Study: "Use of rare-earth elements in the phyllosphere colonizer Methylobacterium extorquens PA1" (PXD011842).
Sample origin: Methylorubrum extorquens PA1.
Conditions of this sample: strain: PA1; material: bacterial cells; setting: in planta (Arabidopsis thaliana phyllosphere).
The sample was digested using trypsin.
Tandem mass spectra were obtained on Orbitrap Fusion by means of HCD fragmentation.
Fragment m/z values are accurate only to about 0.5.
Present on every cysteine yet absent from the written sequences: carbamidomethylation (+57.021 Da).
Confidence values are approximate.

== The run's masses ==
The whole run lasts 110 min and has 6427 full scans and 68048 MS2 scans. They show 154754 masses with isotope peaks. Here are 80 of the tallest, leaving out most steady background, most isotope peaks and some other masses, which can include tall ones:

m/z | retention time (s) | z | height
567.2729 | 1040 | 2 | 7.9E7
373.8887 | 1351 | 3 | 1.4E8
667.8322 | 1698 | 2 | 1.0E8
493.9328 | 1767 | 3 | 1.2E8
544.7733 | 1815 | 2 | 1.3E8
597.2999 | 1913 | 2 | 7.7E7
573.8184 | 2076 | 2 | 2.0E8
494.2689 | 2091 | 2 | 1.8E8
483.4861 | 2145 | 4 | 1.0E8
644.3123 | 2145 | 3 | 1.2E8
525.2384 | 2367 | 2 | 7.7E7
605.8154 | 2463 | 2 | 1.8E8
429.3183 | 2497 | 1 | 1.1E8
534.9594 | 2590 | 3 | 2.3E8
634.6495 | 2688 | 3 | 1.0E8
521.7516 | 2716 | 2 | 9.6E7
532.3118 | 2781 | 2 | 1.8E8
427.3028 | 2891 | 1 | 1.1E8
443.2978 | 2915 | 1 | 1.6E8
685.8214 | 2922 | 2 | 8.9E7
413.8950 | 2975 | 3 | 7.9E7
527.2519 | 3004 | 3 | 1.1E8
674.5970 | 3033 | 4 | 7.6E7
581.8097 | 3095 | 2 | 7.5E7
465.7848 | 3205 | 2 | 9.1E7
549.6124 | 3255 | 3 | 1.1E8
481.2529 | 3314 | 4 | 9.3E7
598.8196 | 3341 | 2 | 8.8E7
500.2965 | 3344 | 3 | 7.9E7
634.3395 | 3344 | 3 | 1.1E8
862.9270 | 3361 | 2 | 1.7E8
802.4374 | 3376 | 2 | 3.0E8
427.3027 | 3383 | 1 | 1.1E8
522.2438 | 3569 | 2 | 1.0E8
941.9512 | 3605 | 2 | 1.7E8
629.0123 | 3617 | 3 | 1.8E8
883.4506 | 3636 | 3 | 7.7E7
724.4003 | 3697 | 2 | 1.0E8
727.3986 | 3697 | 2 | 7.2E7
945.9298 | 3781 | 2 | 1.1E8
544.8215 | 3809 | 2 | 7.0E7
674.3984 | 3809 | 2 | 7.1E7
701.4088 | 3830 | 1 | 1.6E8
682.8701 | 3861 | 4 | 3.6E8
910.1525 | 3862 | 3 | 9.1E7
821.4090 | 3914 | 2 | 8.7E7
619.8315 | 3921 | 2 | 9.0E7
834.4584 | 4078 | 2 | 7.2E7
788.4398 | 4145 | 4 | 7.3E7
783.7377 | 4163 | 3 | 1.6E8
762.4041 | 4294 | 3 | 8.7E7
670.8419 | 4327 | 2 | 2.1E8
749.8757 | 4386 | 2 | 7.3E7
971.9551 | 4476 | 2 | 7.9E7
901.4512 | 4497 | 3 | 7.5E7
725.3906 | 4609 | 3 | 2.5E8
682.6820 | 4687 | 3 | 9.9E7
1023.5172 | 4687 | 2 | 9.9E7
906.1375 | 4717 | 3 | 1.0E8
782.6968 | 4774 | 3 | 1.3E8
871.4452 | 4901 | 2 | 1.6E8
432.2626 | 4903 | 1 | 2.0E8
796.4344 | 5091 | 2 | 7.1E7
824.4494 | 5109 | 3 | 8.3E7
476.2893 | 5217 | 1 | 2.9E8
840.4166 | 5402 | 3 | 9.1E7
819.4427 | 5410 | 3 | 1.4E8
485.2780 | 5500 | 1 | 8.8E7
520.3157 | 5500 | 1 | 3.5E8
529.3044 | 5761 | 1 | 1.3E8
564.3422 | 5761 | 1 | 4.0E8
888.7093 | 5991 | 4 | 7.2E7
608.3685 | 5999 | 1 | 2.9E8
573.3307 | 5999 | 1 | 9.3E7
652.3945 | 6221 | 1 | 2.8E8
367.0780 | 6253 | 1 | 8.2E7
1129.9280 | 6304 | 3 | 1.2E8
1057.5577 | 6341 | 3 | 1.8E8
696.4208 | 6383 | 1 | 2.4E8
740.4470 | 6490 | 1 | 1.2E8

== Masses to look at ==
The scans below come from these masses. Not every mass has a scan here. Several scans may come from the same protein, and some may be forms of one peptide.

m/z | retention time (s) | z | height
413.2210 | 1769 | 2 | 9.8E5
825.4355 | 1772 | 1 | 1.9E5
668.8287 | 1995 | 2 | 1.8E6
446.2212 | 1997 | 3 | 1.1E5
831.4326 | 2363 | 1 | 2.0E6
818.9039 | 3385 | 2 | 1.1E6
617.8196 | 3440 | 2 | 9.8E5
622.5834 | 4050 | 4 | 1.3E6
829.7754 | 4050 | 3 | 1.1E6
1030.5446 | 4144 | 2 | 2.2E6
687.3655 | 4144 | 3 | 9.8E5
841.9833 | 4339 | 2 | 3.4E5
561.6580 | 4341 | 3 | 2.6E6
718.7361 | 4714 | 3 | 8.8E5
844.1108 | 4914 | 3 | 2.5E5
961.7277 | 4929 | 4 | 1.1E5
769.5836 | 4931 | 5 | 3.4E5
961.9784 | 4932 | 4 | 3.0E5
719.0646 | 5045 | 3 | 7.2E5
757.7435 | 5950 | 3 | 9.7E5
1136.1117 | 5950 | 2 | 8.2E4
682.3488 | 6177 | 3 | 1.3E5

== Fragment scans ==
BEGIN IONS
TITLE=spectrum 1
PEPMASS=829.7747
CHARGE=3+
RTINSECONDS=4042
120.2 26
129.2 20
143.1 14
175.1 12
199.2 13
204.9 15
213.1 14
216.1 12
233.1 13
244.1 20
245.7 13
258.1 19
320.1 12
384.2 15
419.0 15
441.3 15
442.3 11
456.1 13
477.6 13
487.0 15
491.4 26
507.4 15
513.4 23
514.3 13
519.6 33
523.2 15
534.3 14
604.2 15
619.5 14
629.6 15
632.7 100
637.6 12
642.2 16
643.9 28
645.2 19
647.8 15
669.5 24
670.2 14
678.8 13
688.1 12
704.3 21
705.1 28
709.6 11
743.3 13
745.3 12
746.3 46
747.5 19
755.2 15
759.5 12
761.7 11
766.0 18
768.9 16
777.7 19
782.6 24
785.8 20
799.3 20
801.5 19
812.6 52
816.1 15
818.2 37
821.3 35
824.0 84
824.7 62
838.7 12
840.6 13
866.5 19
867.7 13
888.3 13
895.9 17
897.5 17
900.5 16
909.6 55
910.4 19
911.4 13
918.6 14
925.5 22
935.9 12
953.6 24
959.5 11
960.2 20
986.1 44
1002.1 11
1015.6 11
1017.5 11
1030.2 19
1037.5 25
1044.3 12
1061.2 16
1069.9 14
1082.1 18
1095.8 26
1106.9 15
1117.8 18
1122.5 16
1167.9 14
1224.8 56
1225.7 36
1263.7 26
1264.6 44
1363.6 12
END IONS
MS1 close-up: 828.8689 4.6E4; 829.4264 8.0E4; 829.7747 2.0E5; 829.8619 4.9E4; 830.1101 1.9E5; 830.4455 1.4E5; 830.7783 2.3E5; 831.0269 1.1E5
Peptide call: AALEADRLIAAEPEKYSELIER, probability 90%
Source protein: Putative aliphatic sulfonates-binding protein (KEC54_18435, A0AAX3WEK9, Methylorubrum extorquens)
Fragment assignments:
143.1,b(2)
175.1,y(1)
477.6,b(9)++
519.6,y(8)++
632.7,y(10)++
746.3,y(6)
824.0,precursor-H2O+++
840.6,b(8)
909.6,y(7)
953.6,b(9)
1037.5,y(8)
1095.8,b(11)
1224.8,b(12)
1225.7,b(12) iso1
1263.7,y(10)

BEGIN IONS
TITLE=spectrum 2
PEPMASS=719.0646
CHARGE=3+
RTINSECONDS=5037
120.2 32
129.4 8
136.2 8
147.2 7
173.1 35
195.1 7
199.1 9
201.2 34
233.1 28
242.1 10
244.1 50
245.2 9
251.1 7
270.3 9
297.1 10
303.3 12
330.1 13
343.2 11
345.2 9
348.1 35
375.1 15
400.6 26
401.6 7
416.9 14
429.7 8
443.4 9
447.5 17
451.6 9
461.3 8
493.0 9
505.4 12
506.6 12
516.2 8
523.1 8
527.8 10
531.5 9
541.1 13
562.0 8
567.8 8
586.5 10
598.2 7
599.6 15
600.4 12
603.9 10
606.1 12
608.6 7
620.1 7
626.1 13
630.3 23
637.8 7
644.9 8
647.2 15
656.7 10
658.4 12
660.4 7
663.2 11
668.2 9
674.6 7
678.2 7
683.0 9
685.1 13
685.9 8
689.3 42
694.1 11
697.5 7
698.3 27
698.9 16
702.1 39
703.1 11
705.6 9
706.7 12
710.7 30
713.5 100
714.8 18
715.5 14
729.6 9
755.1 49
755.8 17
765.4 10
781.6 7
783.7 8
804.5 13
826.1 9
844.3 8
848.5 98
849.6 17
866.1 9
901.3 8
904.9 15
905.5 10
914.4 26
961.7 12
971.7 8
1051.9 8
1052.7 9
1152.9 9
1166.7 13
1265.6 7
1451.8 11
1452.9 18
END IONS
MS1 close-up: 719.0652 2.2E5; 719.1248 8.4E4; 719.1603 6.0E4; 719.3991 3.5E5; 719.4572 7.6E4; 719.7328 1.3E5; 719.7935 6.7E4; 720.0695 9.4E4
Peptide call: SLFISVLSGSLHGSGN(deam)GVVVPK, probability 90%
Source protein: Putative aliphatic sulfonates-binding protein (KEC54_18435, A0AAX3WEK9, Methylorubrum extorquens)
Fragment assignments:
120.2,immonium F
147.2,y(1)
173.1,a(2)
201.2,b(2)
244.1,y(2)
330.1,b(3)-H2O
343.2,y(3)
348.1,b(3)
461.3,b(4)
598.2,y(6)
647.2,b(6)
689.3,y(15)-H2O++
698.3,y(15)++
713.5,y(7)
755.1,y(16)++
804.5,y(17)++
904.9,y(19)++
914.4,y(10)

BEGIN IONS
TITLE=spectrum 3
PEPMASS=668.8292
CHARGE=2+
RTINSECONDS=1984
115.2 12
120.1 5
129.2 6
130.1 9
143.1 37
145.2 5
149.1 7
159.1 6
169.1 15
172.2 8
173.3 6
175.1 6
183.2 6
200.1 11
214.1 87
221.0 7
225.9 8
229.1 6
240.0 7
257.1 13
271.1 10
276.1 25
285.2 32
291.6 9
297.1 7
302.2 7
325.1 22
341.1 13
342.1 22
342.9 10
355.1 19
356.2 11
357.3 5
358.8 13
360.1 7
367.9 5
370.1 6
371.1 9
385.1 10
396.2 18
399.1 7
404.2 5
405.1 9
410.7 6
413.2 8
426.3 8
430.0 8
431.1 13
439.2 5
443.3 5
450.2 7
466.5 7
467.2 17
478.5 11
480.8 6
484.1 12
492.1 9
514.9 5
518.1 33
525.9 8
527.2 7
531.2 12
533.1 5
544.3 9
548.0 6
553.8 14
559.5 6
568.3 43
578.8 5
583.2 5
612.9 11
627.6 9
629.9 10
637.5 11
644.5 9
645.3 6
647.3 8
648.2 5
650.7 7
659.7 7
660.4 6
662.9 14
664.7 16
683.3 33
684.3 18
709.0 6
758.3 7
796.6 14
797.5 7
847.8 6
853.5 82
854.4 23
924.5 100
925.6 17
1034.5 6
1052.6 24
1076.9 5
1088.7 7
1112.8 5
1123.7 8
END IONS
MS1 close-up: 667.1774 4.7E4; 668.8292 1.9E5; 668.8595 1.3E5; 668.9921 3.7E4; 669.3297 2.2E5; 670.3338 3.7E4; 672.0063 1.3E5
Peptide call: AAAAQAGLDYETR, probability 99%
Source protein: a variant or close relative of Putative aliphatic sulfonates-binding protein (KEC54_18435, A0AAX3WEK9, Methylorubrum extorquens)
Fragment assignments:
115.2,a(2)
143.1,b(2)
175.1,y(1)
214.1,b(3)
257.1,a(4)
276.1,y(2)
285.2,b(4)
385.1,a(5)
396.2,b(5)-NH3
413.2,b(5)
467.2,b(6)-NH3
484.1,b(6)
568.3,y(4)
683.3,y(5)
684.3,y(5) iso1
853.5,y(7)
854.4,y(7) iso1
924.5,y(8)
925.6,y(8) iso1
1034.5,y(9)-H2O
1052.6,y(9)

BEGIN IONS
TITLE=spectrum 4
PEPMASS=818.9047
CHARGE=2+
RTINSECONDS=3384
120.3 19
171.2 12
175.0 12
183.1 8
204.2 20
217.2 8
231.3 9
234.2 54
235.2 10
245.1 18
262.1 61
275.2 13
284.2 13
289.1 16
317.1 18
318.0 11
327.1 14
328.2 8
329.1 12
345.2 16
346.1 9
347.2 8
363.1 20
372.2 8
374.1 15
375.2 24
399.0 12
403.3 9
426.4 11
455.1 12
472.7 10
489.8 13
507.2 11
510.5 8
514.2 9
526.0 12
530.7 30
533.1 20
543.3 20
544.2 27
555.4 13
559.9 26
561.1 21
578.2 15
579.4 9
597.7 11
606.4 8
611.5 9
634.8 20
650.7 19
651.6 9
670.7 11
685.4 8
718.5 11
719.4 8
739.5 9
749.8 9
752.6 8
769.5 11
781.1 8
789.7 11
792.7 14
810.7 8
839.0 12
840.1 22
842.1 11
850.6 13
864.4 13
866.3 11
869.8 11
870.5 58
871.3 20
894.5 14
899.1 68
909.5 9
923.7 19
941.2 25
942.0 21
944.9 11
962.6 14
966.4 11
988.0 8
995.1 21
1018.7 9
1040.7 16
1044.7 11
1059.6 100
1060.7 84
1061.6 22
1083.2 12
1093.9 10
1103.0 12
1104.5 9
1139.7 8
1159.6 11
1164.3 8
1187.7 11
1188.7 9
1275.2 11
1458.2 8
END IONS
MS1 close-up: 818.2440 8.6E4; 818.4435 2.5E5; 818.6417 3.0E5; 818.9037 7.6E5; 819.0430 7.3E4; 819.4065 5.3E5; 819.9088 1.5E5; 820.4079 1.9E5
Peptide call: NFTSGAPLTNEMVAGK, probability 99%
Source protein: Putative aliphatic sulfonates-binding protein (KEC54_18435, A0AAX3WEK9, Methylorubrum extorquens)
Fragment assignments:
120.3,immonium F
204.2,y(2)
234.2,a(2)
245.1,b(2)-NH3
262.1,b(2)
275.2,y(3)
345.2,b(3)-H2O
363.1,b(3)
374.1,y(4)
507.2,b(5)
578.2,b(6)
962.6,y(9)
1059.6,y(10)
1060.7,y(10) iso1
1187.7,y(12)
1188.7,y(12) iso1

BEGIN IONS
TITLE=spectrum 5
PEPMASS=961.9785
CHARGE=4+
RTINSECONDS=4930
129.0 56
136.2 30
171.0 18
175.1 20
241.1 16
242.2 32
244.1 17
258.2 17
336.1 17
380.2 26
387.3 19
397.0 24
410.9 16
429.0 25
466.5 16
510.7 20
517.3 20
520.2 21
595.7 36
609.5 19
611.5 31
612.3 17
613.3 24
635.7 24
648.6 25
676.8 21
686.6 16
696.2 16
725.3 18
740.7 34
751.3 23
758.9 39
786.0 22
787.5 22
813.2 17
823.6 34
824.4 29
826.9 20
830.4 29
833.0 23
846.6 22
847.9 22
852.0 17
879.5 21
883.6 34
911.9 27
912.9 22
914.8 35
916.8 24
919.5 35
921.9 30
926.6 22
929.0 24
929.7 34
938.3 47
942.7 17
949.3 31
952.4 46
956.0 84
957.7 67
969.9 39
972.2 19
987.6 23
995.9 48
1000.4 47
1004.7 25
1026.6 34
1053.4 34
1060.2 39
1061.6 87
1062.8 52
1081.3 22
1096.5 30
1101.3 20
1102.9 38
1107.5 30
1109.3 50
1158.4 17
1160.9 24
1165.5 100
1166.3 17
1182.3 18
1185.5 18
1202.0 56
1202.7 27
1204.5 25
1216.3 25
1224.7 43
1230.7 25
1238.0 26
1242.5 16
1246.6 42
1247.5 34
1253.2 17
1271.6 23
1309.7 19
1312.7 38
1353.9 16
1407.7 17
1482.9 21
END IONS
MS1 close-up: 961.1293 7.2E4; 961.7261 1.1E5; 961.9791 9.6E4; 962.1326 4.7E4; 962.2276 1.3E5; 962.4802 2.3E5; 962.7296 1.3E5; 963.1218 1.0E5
Peptide call: KIYDGAQADAPTFHGALADADYAEKYPEIVTAYLR picked at isotope +1, probability 85%
Source protein: Putative aliphatic sulfonates-binding protein (KEC54_18435, A0AAX3WEK9, Methylorubrum extorquens)
Fragment assignments:
136.2,immonium Y
175.1,y(1)
242.2,b(2)
387.3,b(3)-H2O
517.3,b(10)++
520.2,b(4)
648.6,b(19)+++ or b(6)
830.4,b(8)-NH3
914.8,b(18)++
972.2,b(19)++
1061.6,y(9)
1062.8,y(9) iso1
1101.3,y(19)++
1109.3,y(31)+++
1165.5,y(21)++
1182.3,b(23)++
1202.0,y(33)+++
1224.7,y(10)
1246.6,b(24)++

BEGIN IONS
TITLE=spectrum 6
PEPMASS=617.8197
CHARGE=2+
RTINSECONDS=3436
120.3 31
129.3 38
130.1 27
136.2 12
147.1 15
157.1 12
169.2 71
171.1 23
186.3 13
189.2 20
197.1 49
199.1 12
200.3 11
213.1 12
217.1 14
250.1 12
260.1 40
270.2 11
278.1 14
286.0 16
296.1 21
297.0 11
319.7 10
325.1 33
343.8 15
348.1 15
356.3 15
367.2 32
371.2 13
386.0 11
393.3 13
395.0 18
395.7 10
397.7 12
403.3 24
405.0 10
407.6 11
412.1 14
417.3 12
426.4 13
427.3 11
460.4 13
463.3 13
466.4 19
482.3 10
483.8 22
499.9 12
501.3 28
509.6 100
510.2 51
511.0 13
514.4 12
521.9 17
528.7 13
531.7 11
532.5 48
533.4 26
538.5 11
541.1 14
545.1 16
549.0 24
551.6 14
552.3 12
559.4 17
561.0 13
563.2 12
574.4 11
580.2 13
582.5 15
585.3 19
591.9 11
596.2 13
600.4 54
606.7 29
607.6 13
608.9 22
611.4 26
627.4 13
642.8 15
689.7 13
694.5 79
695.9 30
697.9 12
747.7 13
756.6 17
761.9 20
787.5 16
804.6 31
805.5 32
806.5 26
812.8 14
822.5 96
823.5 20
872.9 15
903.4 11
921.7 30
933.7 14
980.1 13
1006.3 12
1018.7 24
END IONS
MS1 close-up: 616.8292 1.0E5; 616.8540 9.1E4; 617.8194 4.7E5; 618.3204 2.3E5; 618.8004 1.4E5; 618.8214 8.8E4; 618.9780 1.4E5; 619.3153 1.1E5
Peptide call: ESPVQSFAELK, probability 99%
Source protein: Putative aliphatic sulfonates-binding protein (KEC54_18435, A0AAX3WEK9, Methylorubrum extorquens)
Fragment assignments:
120.3,immonium F
147.1,y(1)
189.2,a(2)
199.1,b(2)-H2O
217.1,b(2)
260.1,y(2)
460.4,y(4)
510.2,y(9)++
608.9,precursor-H2O++
694.5,y(6)
822.5,y(7)
823.5,y(7) iso1
921.7,y(8)
1018.7,y(9)

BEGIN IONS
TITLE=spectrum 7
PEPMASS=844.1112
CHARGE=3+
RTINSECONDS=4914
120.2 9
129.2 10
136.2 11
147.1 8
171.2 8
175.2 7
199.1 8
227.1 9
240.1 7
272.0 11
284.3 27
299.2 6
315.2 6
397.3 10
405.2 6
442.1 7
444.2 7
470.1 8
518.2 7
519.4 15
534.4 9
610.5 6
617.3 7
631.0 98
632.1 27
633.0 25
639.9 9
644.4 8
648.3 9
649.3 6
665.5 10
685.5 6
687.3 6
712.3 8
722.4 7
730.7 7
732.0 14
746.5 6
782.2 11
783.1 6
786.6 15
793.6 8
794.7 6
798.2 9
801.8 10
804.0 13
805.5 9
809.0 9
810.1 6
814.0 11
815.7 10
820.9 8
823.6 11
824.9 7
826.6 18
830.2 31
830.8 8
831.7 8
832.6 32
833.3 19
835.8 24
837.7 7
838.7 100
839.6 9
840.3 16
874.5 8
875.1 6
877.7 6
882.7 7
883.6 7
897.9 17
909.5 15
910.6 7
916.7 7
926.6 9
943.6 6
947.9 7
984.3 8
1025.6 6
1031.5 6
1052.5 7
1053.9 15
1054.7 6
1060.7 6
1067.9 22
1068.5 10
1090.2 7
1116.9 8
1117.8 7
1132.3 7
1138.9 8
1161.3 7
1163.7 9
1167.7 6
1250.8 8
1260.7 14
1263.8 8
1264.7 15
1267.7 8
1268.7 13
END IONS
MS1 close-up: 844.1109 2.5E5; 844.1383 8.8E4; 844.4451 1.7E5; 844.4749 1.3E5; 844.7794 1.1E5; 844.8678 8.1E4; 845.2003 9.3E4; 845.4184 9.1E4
Peptide call: (carb)-AALEADRLIAAEPEKYSELIER, probability 30%
Source protein: Putative aliphatic sulfonates-binding protein (KEC54_18435, A0AAX3WEK9, Methylorubrum extorquens), if the peptide is right
Fragment assignments:
136.2,immonium Y
175.2,y(1)
299.2,b(3)
519.4,y(8)++
534.4,b(10)++
639.9,y(16)+++
746.5,y(6)
883.6,b(8)
909.5,y(7)
910.6,y(7) iso1
1116.9,y(19)++
1263.8,y(10)
1267.7,b(12)

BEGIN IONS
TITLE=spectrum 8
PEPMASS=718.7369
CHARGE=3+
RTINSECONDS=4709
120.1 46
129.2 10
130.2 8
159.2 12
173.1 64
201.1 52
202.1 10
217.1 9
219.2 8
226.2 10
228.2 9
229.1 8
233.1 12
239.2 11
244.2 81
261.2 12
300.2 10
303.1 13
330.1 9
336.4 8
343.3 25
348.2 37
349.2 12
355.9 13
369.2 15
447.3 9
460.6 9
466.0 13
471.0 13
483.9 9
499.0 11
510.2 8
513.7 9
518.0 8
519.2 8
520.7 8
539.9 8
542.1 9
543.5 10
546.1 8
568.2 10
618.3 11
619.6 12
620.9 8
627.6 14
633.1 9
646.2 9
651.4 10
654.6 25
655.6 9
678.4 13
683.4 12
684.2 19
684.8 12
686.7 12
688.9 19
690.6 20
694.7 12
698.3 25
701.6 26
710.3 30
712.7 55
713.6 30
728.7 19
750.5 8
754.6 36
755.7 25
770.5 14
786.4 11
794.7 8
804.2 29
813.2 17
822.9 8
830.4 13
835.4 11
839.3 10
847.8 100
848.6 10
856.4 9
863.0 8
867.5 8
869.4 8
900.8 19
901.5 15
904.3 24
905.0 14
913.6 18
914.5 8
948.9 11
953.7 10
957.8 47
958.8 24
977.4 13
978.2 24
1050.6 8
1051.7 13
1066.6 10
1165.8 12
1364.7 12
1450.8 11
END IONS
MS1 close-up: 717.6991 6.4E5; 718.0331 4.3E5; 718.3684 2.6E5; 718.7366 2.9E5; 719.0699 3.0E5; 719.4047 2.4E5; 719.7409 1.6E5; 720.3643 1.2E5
Against scan 2, this peptide measures about 0.98 Da lighter. Shared peaks include scan 2's b(2), b(3), y(2), y(3), y(15)++, y(16)++ and y(17)++.
Peptide call: SLFISVLSGSLHGSGNGVVVPK, probability 99%
Source protein: Putative aliphatic sulfonates-binding protein (KEC54_18435, A0AAX3WEK9, Methylorubrum extorquens)
Fragment assignments:
120.1,immonium F
129.2,y(1)-H2O
173.1,a(2)
201.1,b(2)
226.2,y(2)-H2O
244.2,y(2)
343.3,y(3)
348.2,b(3)
654.6,y(14)++
698.3,y(15)++
754.6,y(16)++
804.2,y(17)++
847.8,y(18)++
856.4,y(9)
904.3,y(19)++ or b(9)
913.6,y(10)
914.5,y(10) iso1
1050.6,y(11)

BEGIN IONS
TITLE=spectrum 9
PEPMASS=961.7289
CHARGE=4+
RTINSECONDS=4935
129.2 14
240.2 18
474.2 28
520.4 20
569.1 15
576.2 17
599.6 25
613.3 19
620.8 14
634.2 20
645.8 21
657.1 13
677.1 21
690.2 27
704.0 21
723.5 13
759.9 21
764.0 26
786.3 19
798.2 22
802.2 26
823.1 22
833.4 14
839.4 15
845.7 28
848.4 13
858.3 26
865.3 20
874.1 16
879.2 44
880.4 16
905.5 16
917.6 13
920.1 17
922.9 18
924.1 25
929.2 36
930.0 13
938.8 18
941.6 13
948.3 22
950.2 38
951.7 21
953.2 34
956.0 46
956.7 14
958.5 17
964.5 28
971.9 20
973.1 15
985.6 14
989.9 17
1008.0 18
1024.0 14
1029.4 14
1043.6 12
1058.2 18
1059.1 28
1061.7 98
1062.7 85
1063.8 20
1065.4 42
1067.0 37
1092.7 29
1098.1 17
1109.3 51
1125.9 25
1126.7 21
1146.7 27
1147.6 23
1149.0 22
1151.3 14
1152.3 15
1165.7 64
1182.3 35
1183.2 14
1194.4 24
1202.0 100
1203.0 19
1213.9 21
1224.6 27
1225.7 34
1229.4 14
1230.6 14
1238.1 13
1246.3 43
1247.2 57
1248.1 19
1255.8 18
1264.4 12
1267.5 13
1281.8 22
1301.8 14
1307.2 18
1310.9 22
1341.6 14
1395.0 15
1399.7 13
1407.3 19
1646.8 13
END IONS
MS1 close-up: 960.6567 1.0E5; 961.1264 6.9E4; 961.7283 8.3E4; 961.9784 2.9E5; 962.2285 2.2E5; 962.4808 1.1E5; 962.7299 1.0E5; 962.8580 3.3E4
Peptide call: KIYDGAQADAPTFHGALADADYAEKYPEIVTAYLR, probability 90%
Source protein: Putative aliphatic sulfonates-binding protein (KEC54_18435, A0AAX3WEK9, Methylorubrum extorquens)
Fragment assignments:
520.4,b(4)
677.1,y(11)++
690.2,b(13)++
879.2,b(17)++
905.5,b(18)-H2O++ or y(24)+++
951.7,y(16)++
964.5,y(8)
971.9,b(19)++
1008.0,b(20)++
1043.6,y(9)-H2O
1061.7,y(9)
1065.4,b(21)++
1109.3,y(31)+++
1146.7,b(22)++
1182.3,b(23)++
1202.0,y(33)+++
1224.6,y(10)
1246.3,b(24)++
1301.8,b(25)-H2O++
1307.2,y(23)++
1310.9,b(25)++

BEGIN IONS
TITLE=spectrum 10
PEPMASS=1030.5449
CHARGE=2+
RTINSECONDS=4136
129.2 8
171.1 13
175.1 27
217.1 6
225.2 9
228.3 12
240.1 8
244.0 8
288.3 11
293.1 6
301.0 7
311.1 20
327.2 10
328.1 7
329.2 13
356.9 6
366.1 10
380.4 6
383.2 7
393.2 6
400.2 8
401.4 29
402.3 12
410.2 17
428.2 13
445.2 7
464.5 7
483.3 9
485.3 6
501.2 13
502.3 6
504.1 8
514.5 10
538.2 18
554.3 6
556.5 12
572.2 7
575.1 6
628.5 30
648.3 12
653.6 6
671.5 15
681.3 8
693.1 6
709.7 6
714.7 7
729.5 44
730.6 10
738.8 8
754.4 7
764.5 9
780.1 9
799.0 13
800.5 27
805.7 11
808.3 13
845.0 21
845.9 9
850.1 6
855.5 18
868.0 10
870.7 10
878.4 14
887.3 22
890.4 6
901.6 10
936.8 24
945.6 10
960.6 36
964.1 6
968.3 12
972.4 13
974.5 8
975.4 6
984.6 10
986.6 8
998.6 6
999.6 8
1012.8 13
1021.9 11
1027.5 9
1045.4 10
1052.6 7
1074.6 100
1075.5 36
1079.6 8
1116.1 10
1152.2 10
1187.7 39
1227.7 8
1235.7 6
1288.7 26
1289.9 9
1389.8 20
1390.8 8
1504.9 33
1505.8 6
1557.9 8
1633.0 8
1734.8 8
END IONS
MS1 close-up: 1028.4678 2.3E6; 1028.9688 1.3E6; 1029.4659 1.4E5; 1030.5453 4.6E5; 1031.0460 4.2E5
Peptide call: VAVGTQDTTINCATGGLLIR, probability 99%
Source protein: Putative aliphatic sulfonates-binding protein (KEC54_18435, A0AAX3WEK9, Methylorubrum extorquens)
Fragment assignments:
171.1,b(2)
175.1,y(1)
288.3,y(2)
327.2,b(4)
400.2,a(5)
401.4,y(3)
410.2,b(5)-H2O
428.2,b(5)
514.5,y(4)
538.2,b(6)-H2O
556.5,b(6)
628.5,y(6)
671.5,b(7)
729.5,y(7)
730.6,y(7) iso1
754.4,b(8)-H2O
800.5,y(8)
855.5,b(9)-H2O
945.6,y(18)++
960.6,y(9)
986.6,b(10)
1074.6,y(10)
1075.5,y(10) iso1
1187.7,y(11)
1288.7,y(12)
1289.9,y(12) iso1
1389.8,y(13)
1390.8,y(13) iso1
1504.9,y(14)
1505.8,y(14) iso1
1633.0,y(15)

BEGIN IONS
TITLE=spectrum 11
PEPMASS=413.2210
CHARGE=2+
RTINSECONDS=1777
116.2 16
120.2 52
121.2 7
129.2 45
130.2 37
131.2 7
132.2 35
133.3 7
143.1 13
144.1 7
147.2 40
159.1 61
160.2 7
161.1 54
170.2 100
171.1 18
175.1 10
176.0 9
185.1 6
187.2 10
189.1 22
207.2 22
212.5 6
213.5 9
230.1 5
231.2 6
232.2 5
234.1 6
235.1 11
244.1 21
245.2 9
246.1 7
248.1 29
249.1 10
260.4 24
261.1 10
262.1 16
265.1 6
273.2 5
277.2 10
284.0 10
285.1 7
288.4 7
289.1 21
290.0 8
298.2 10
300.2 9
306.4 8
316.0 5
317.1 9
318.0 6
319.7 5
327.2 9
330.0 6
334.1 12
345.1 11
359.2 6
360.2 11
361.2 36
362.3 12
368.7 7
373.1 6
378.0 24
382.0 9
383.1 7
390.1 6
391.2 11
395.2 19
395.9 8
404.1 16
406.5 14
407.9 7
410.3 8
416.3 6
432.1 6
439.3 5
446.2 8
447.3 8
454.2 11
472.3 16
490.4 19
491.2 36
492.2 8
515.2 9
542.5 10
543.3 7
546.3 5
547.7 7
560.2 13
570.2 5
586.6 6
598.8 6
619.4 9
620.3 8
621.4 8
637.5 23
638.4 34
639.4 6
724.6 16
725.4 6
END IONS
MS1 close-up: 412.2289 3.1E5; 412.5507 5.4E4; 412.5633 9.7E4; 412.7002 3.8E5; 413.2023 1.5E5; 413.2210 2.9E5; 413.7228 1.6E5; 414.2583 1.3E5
Peptide call: TSFETLK, probability 90%
Source protein: Putative aliphatic sulfonates-binding protein (KEC54_18435, A0AAX3WEK9, Methylorubrum extorquens)
Fragment assignments:
120.2,immonium F
129.2,y(1)-H2O
147.2,y(1)
161.1,a(2)
189.1,b(2)
260.4,y(2)
361.2,y(3)
362.3,y(3) iso1
490.4,y(4)
619.4,y(5)-H2O
637.5,y(5)
724.6,y(6)
725.4,y(6) iso1

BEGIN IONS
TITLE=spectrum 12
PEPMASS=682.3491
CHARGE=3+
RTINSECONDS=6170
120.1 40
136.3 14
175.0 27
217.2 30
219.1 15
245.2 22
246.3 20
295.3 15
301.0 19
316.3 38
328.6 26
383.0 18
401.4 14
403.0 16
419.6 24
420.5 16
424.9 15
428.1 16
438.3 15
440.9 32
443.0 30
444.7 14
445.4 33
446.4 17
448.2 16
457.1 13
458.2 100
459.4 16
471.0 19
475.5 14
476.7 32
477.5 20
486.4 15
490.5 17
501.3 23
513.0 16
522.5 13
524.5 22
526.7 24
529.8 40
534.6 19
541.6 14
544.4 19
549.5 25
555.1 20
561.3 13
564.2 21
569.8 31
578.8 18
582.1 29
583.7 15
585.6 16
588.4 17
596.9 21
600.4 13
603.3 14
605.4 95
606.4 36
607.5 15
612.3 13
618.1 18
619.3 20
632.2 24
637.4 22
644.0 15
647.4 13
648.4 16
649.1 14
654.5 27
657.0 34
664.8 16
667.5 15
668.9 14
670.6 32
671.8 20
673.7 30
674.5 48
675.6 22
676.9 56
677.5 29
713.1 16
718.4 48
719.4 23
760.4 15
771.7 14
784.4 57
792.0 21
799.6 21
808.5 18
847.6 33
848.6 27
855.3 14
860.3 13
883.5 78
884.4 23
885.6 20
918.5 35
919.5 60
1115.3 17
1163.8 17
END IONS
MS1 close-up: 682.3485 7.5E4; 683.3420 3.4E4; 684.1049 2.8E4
Peptide call: IEAHADFVPFAELFPWR, probability 99%
Source protein: Putative aliphatic sulfonates-binding protein (KEC54_18435, A0AAX3WEK9, Methylorubrum extorquens)
Fragment assignments:
120.1,immonium F
458.2,y(3)
522.5,b(5)
564.2,b(10)++
582.1,y(9)++
605.4,y(4)
606.4,y(4) iso1
619.3,b(6)-H2O
637.4,b(6)
718.4,y(5)
719.4,y(5) iso1
784.4,b(7)
847.6,y(6)
883.5,b(8)
884.4,b(8) iso1
918.5,y(7)

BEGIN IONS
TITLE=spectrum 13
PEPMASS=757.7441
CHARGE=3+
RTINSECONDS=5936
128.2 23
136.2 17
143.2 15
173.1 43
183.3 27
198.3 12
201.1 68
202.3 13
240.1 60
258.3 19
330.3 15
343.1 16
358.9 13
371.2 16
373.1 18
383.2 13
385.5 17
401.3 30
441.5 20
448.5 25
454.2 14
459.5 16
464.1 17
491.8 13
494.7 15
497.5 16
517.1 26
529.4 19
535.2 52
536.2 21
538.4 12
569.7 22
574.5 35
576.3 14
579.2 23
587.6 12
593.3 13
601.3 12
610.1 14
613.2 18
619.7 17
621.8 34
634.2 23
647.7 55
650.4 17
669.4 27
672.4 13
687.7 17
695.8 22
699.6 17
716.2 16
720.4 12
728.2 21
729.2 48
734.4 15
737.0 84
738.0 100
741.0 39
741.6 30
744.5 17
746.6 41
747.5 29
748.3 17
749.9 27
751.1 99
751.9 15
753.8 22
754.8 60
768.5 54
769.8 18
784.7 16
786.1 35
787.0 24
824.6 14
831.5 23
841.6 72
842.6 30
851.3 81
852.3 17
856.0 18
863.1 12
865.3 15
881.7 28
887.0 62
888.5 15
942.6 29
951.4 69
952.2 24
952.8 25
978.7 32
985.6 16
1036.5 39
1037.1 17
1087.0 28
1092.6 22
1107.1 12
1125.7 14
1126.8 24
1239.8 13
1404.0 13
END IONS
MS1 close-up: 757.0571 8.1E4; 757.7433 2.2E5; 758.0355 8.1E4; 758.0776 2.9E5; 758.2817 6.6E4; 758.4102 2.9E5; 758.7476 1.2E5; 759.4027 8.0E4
Peptide call: VTGIEAEVAYLFHGPLGLQTR, probability 99%
Source protein: Putative aliphatic sulfonates-binding protein (KEC54_18435, A0AAX3WEK9, Methylorubrum extorquens)
Fragment assignments:
136.2,immonium Y
173.1,a(2)
183.3,b(2)-H2O
201.1,b(2)
258.3,b(3)
371.2,b(4)
574.5,y(5)
647.7,b(12)++
672.4,y(18)+++ or a(7)
687.7,y(6)
716.2,b(13)++
737.0,y(13)++
744.5,b(14)++
784.7,y(7)
824.6,y(8)-NH3
841.6,y(8)
842.6,y(8) iso1
851.3,y(15)++
951.4,y(17)++
978.7,y(9)
1036.5,y(19)++
1087.0,y(20)++
1125.7,y(10)

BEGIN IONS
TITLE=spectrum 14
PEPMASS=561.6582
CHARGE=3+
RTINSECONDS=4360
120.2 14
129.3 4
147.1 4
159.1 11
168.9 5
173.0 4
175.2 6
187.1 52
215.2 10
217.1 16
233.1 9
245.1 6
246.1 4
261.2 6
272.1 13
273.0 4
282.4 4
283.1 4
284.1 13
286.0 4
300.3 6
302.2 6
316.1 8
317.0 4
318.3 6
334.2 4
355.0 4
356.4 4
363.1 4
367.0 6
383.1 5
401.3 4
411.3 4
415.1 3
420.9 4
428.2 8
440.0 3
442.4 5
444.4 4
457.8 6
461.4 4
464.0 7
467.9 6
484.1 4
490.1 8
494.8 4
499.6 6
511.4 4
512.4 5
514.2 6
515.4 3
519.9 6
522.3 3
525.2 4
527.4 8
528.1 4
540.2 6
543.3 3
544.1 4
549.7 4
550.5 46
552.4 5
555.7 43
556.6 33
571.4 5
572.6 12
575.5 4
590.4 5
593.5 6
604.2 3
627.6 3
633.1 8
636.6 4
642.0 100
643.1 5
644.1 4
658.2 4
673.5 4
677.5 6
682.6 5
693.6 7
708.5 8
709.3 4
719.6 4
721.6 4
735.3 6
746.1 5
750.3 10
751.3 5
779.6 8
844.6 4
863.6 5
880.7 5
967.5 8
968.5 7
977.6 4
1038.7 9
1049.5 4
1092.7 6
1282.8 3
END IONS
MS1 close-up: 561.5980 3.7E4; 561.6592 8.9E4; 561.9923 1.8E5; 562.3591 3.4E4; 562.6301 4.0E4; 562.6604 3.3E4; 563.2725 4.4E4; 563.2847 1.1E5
Peptide call: TISVPFASTAHGLLLR, probability 99%
Source protein: Putative aliphatic sulfonates-binding protein (KEC54_18435, A0AAX3WEK9, Methylorubrum extorquens)
Fragment assignments:
120.2,immonium F
175.2,y(1)
187.1,a(2)
215.2,b(2)
302.2,b(3)
519.9,y(10)++
555.7,precursor-H2O+++
571.4,y(5)
593.5,y(11)++
633.1,b(13)-H2O++ or y(12)-H2O++
642.0,y(12)++ or b(13)++
708.5,y(6)
779.6,y(7)
880.7,y(8)
1038.7,y(10)

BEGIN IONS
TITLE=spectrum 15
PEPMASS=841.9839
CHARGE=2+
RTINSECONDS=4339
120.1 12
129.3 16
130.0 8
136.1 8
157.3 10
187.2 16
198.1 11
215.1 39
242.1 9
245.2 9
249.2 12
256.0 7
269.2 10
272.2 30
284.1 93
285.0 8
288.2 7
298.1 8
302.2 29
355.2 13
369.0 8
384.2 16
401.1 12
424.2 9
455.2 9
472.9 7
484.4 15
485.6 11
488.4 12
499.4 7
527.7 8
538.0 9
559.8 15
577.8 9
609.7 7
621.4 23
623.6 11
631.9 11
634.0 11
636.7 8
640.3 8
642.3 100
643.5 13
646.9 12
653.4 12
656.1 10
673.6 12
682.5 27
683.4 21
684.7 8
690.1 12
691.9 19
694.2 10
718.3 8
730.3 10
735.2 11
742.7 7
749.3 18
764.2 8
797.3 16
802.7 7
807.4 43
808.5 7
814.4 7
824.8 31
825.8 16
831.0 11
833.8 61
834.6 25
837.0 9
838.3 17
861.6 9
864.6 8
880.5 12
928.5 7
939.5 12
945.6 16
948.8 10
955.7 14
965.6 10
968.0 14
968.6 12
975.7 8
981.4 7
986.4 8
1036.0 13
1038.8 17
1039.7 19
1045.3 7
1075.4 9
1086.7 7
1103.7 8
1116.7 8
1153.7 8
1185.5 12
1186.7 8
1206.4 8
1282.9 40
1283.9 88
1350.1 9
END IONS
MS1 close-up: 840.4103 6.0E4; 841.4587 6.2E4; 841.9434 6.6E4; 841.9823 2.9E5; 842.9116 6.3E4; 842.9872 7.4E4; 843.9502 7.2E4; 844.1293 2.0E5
The same neutral mass as scan 14, at another charge and at about the same time. Recurring here: that scan's b(2), b(3), y(8) and y(10).
Peptide call: TISVPFASTAHGLLLR, probability 99%
Source protein: Putative aliphatic sulfonates-binding protein (KEC54_18435, A0AAX3WEK9, Methylorubrum extorquens)
Fragment assignments:
120.1,immonium F
187.2,a(2)
215.1,b(2)
288.2,y(2)
302.2,b(3)
484.4,y(9)++
642.3,y(12)++ or b(13)++
735.2,y(14)++
880.5,y(8)
975.7,b(10)
1038.8,y(10)
1282.9,y(12)

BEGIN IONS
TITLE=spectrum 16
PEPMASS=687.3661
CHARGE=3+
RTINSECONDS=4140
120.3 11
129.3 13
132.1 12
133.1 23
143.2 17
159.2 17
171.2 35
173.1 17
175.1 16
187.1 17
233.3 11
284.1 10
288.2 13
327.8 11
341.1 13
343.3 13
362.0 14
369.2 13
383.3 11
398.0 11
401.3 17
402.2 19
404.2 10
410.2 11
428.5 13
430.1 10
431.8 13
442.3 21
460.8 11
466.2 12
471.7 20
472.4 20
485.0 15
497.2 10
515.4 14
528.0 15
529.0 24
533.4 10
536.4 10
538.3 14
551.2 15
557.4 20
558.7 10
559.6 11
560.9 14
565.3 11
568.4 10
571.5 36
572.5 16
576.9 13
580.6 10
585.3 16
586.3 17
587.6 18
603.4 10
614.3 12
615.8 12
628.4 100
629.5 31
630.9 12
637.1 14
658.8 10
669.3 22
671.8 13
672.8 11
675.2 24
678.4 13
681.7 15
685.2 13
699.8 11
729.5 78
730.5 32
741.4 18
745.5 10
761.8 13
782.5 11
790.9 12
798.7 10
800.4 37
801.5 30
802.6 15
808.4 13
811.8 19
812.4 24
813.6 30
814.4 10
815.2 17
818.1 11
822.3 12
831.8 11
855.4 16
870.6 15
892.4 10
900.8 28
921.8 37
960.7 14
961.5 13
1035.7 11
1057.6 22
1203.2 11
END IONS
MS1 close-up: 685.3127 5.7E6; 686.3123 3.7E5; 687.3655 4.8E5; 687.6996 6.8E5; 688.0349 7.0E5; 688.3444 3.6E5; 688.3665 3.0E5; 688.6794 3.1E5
Same neutral mass as scan 10, in a different charge state and at about the same time. The peaks in common include that scan's b(2), y(1), y(2), y(3), y(6), y(7), y(8) and y(9).
Peptide call: VAVGTQDTTINCATGGLLIR, probability 99%
Source protein: Putative aliphatic sulfonates-binding protein (KEC54_18435, A0AAX3WEK9, Methylorubrum extorquens)
Fragment assignments:
143.2,a(2)
171.2,b(2)
175.1,y(1)
288.2,y(2)
401.3,y(3)
538.3,b(6)-H2O or y(10)++
551.2,b(11)++
571.5,y(5)
572.5,y(5) iso1
628.4,y(6)
629.5,y(6) iso1
630.9,b(12)++
681.7,precursor-H2O+++
729.5,y(7)
730.5,y(7) iso1
745.5,b(15)++
800.4,y(8)
855.4,b(9)-H2O
960.7,y(9)

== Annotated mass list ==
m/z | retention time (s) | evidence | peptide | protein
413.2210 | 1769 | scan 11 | TSFETLK | Putative aliphatic sulfonates-binding protein (A0AAX3WEK9)
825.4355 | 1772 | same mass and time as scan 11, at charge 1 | TSFETLK | Putative aliphatic sulfonates-binding protein (A0AAX3WEK9)
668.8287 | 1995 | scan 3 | AAAAQAGLDYETR | a variant or close relative of Putative aliphatic sulfonates-binding protein (A0AAX3WEK9)
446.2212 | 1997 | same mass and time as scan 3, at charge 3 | AAAAQAGLDYETR | a variant or close relative of Putative aliphatic sulfonates-binding protein (A0AAX3WEK9)
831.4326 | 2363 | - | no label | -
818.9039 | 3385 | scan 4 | NFTSGAPLTNEMVAGK | Putative aliphatic sulfonates-binding protein (A0AAX3WEK9)
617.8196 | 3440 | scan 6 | ESPVQSFAELK | Putative aliphatic sulfonates-binding protein (A0AAX3WEK9)
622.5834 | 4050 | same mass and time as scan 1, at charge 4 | AALEADRLIAAEPEKYSELIER | Putative aliphatic sulfonates-binding protein (A0AAX3WEK9)
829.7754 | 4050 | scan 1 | AALEADRLIAAEPEKYSELIER | Putative aliphatic sulfonates-binding protein (A0AAX3WEK9)
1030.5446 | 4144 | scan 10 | VAVGTQDTTINCATGGLLIR | Putative aliphatic sulfonates-binding protein (A0AAX3WEK9)
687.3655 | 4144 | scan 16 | VAVGTQDTTINCATGGLLIR | Putative aliphatic sulfonates-binding protein (A0AAX3WEK9)
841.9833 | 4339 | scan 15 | TISVPFASTAHGLLLR | Putative aliphatic sulfonates-binding protein (A0AAX3WEK9)
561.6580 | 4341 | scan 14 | TISVPFASTAHGLLLR | Putative aliphatic sulfonates-binding protein (A0AAX3WEK9)
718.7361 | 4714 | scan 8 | SLFISVLSGSLHGSGNGVVVPK | Putative aliphatic sulfonates-binding protein (A0AAX3WEK9)
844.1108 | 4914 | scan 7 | (carb)-AALEADRLIAAEPEKYSELIER (only a guess) | Putative aliphatic sulfonates-binding protein (A0AAX3WEK9), if the peptide is right
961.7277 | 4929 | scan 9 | KIYDGAQADAPTFHGALADADYAEKYPEIVTAYLR | Putative aliphatic sulfonates-binding protein (A0AAX3WEK9)
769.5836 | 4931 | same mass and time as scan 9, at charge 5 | KIYDGAQADAPTFHGALADADYAEKYPEIVTAYLR | Putative aliphatic sulfonates-binding protein (A0AAX3WEK9)
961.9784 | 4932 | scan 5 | KIYDGAQADAPTFHGALADADYAEKYPEIVTAYLR picked at isotope +1 | Putative aliphatic sulfonates-binding protein (A0AAX3WEK9)
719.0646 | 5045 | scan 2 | SLFISVLSGSLHGSGN(deam)GVVVPK | Putative aliphatic sulfonates-binding protein (A0AAX3WEK9)
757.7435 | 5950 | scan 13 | VTGIEAEVAYLFHGPLGLQTR | Putative aliphatic sulfonates-binding protein (A0AAX3WEK9)
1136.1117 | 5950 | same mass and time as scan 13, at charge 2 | VTGIEAEVAYLFHGPLGLQTR | Putative aliphatic sulfonates-binding protein (A0AAX3WEK9)
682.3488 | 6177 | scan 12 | IEAHADFVPFAELFPWR | Putative aliphatic sulfonates-binding protein (A0AAX3WEK9)

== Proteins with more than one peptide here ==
- Scans 1, 2, 3, 4, 5, 6, 8, 9, 10, 11, 12, 13, 14, 15 and 16: 11 peptides of Putative aliphatic sulfonates-binding protein (KEC54_18435, A0AAX3WEK9, Methylorubrum extorquens) or of its close relatives. Scan 7 may belong here too.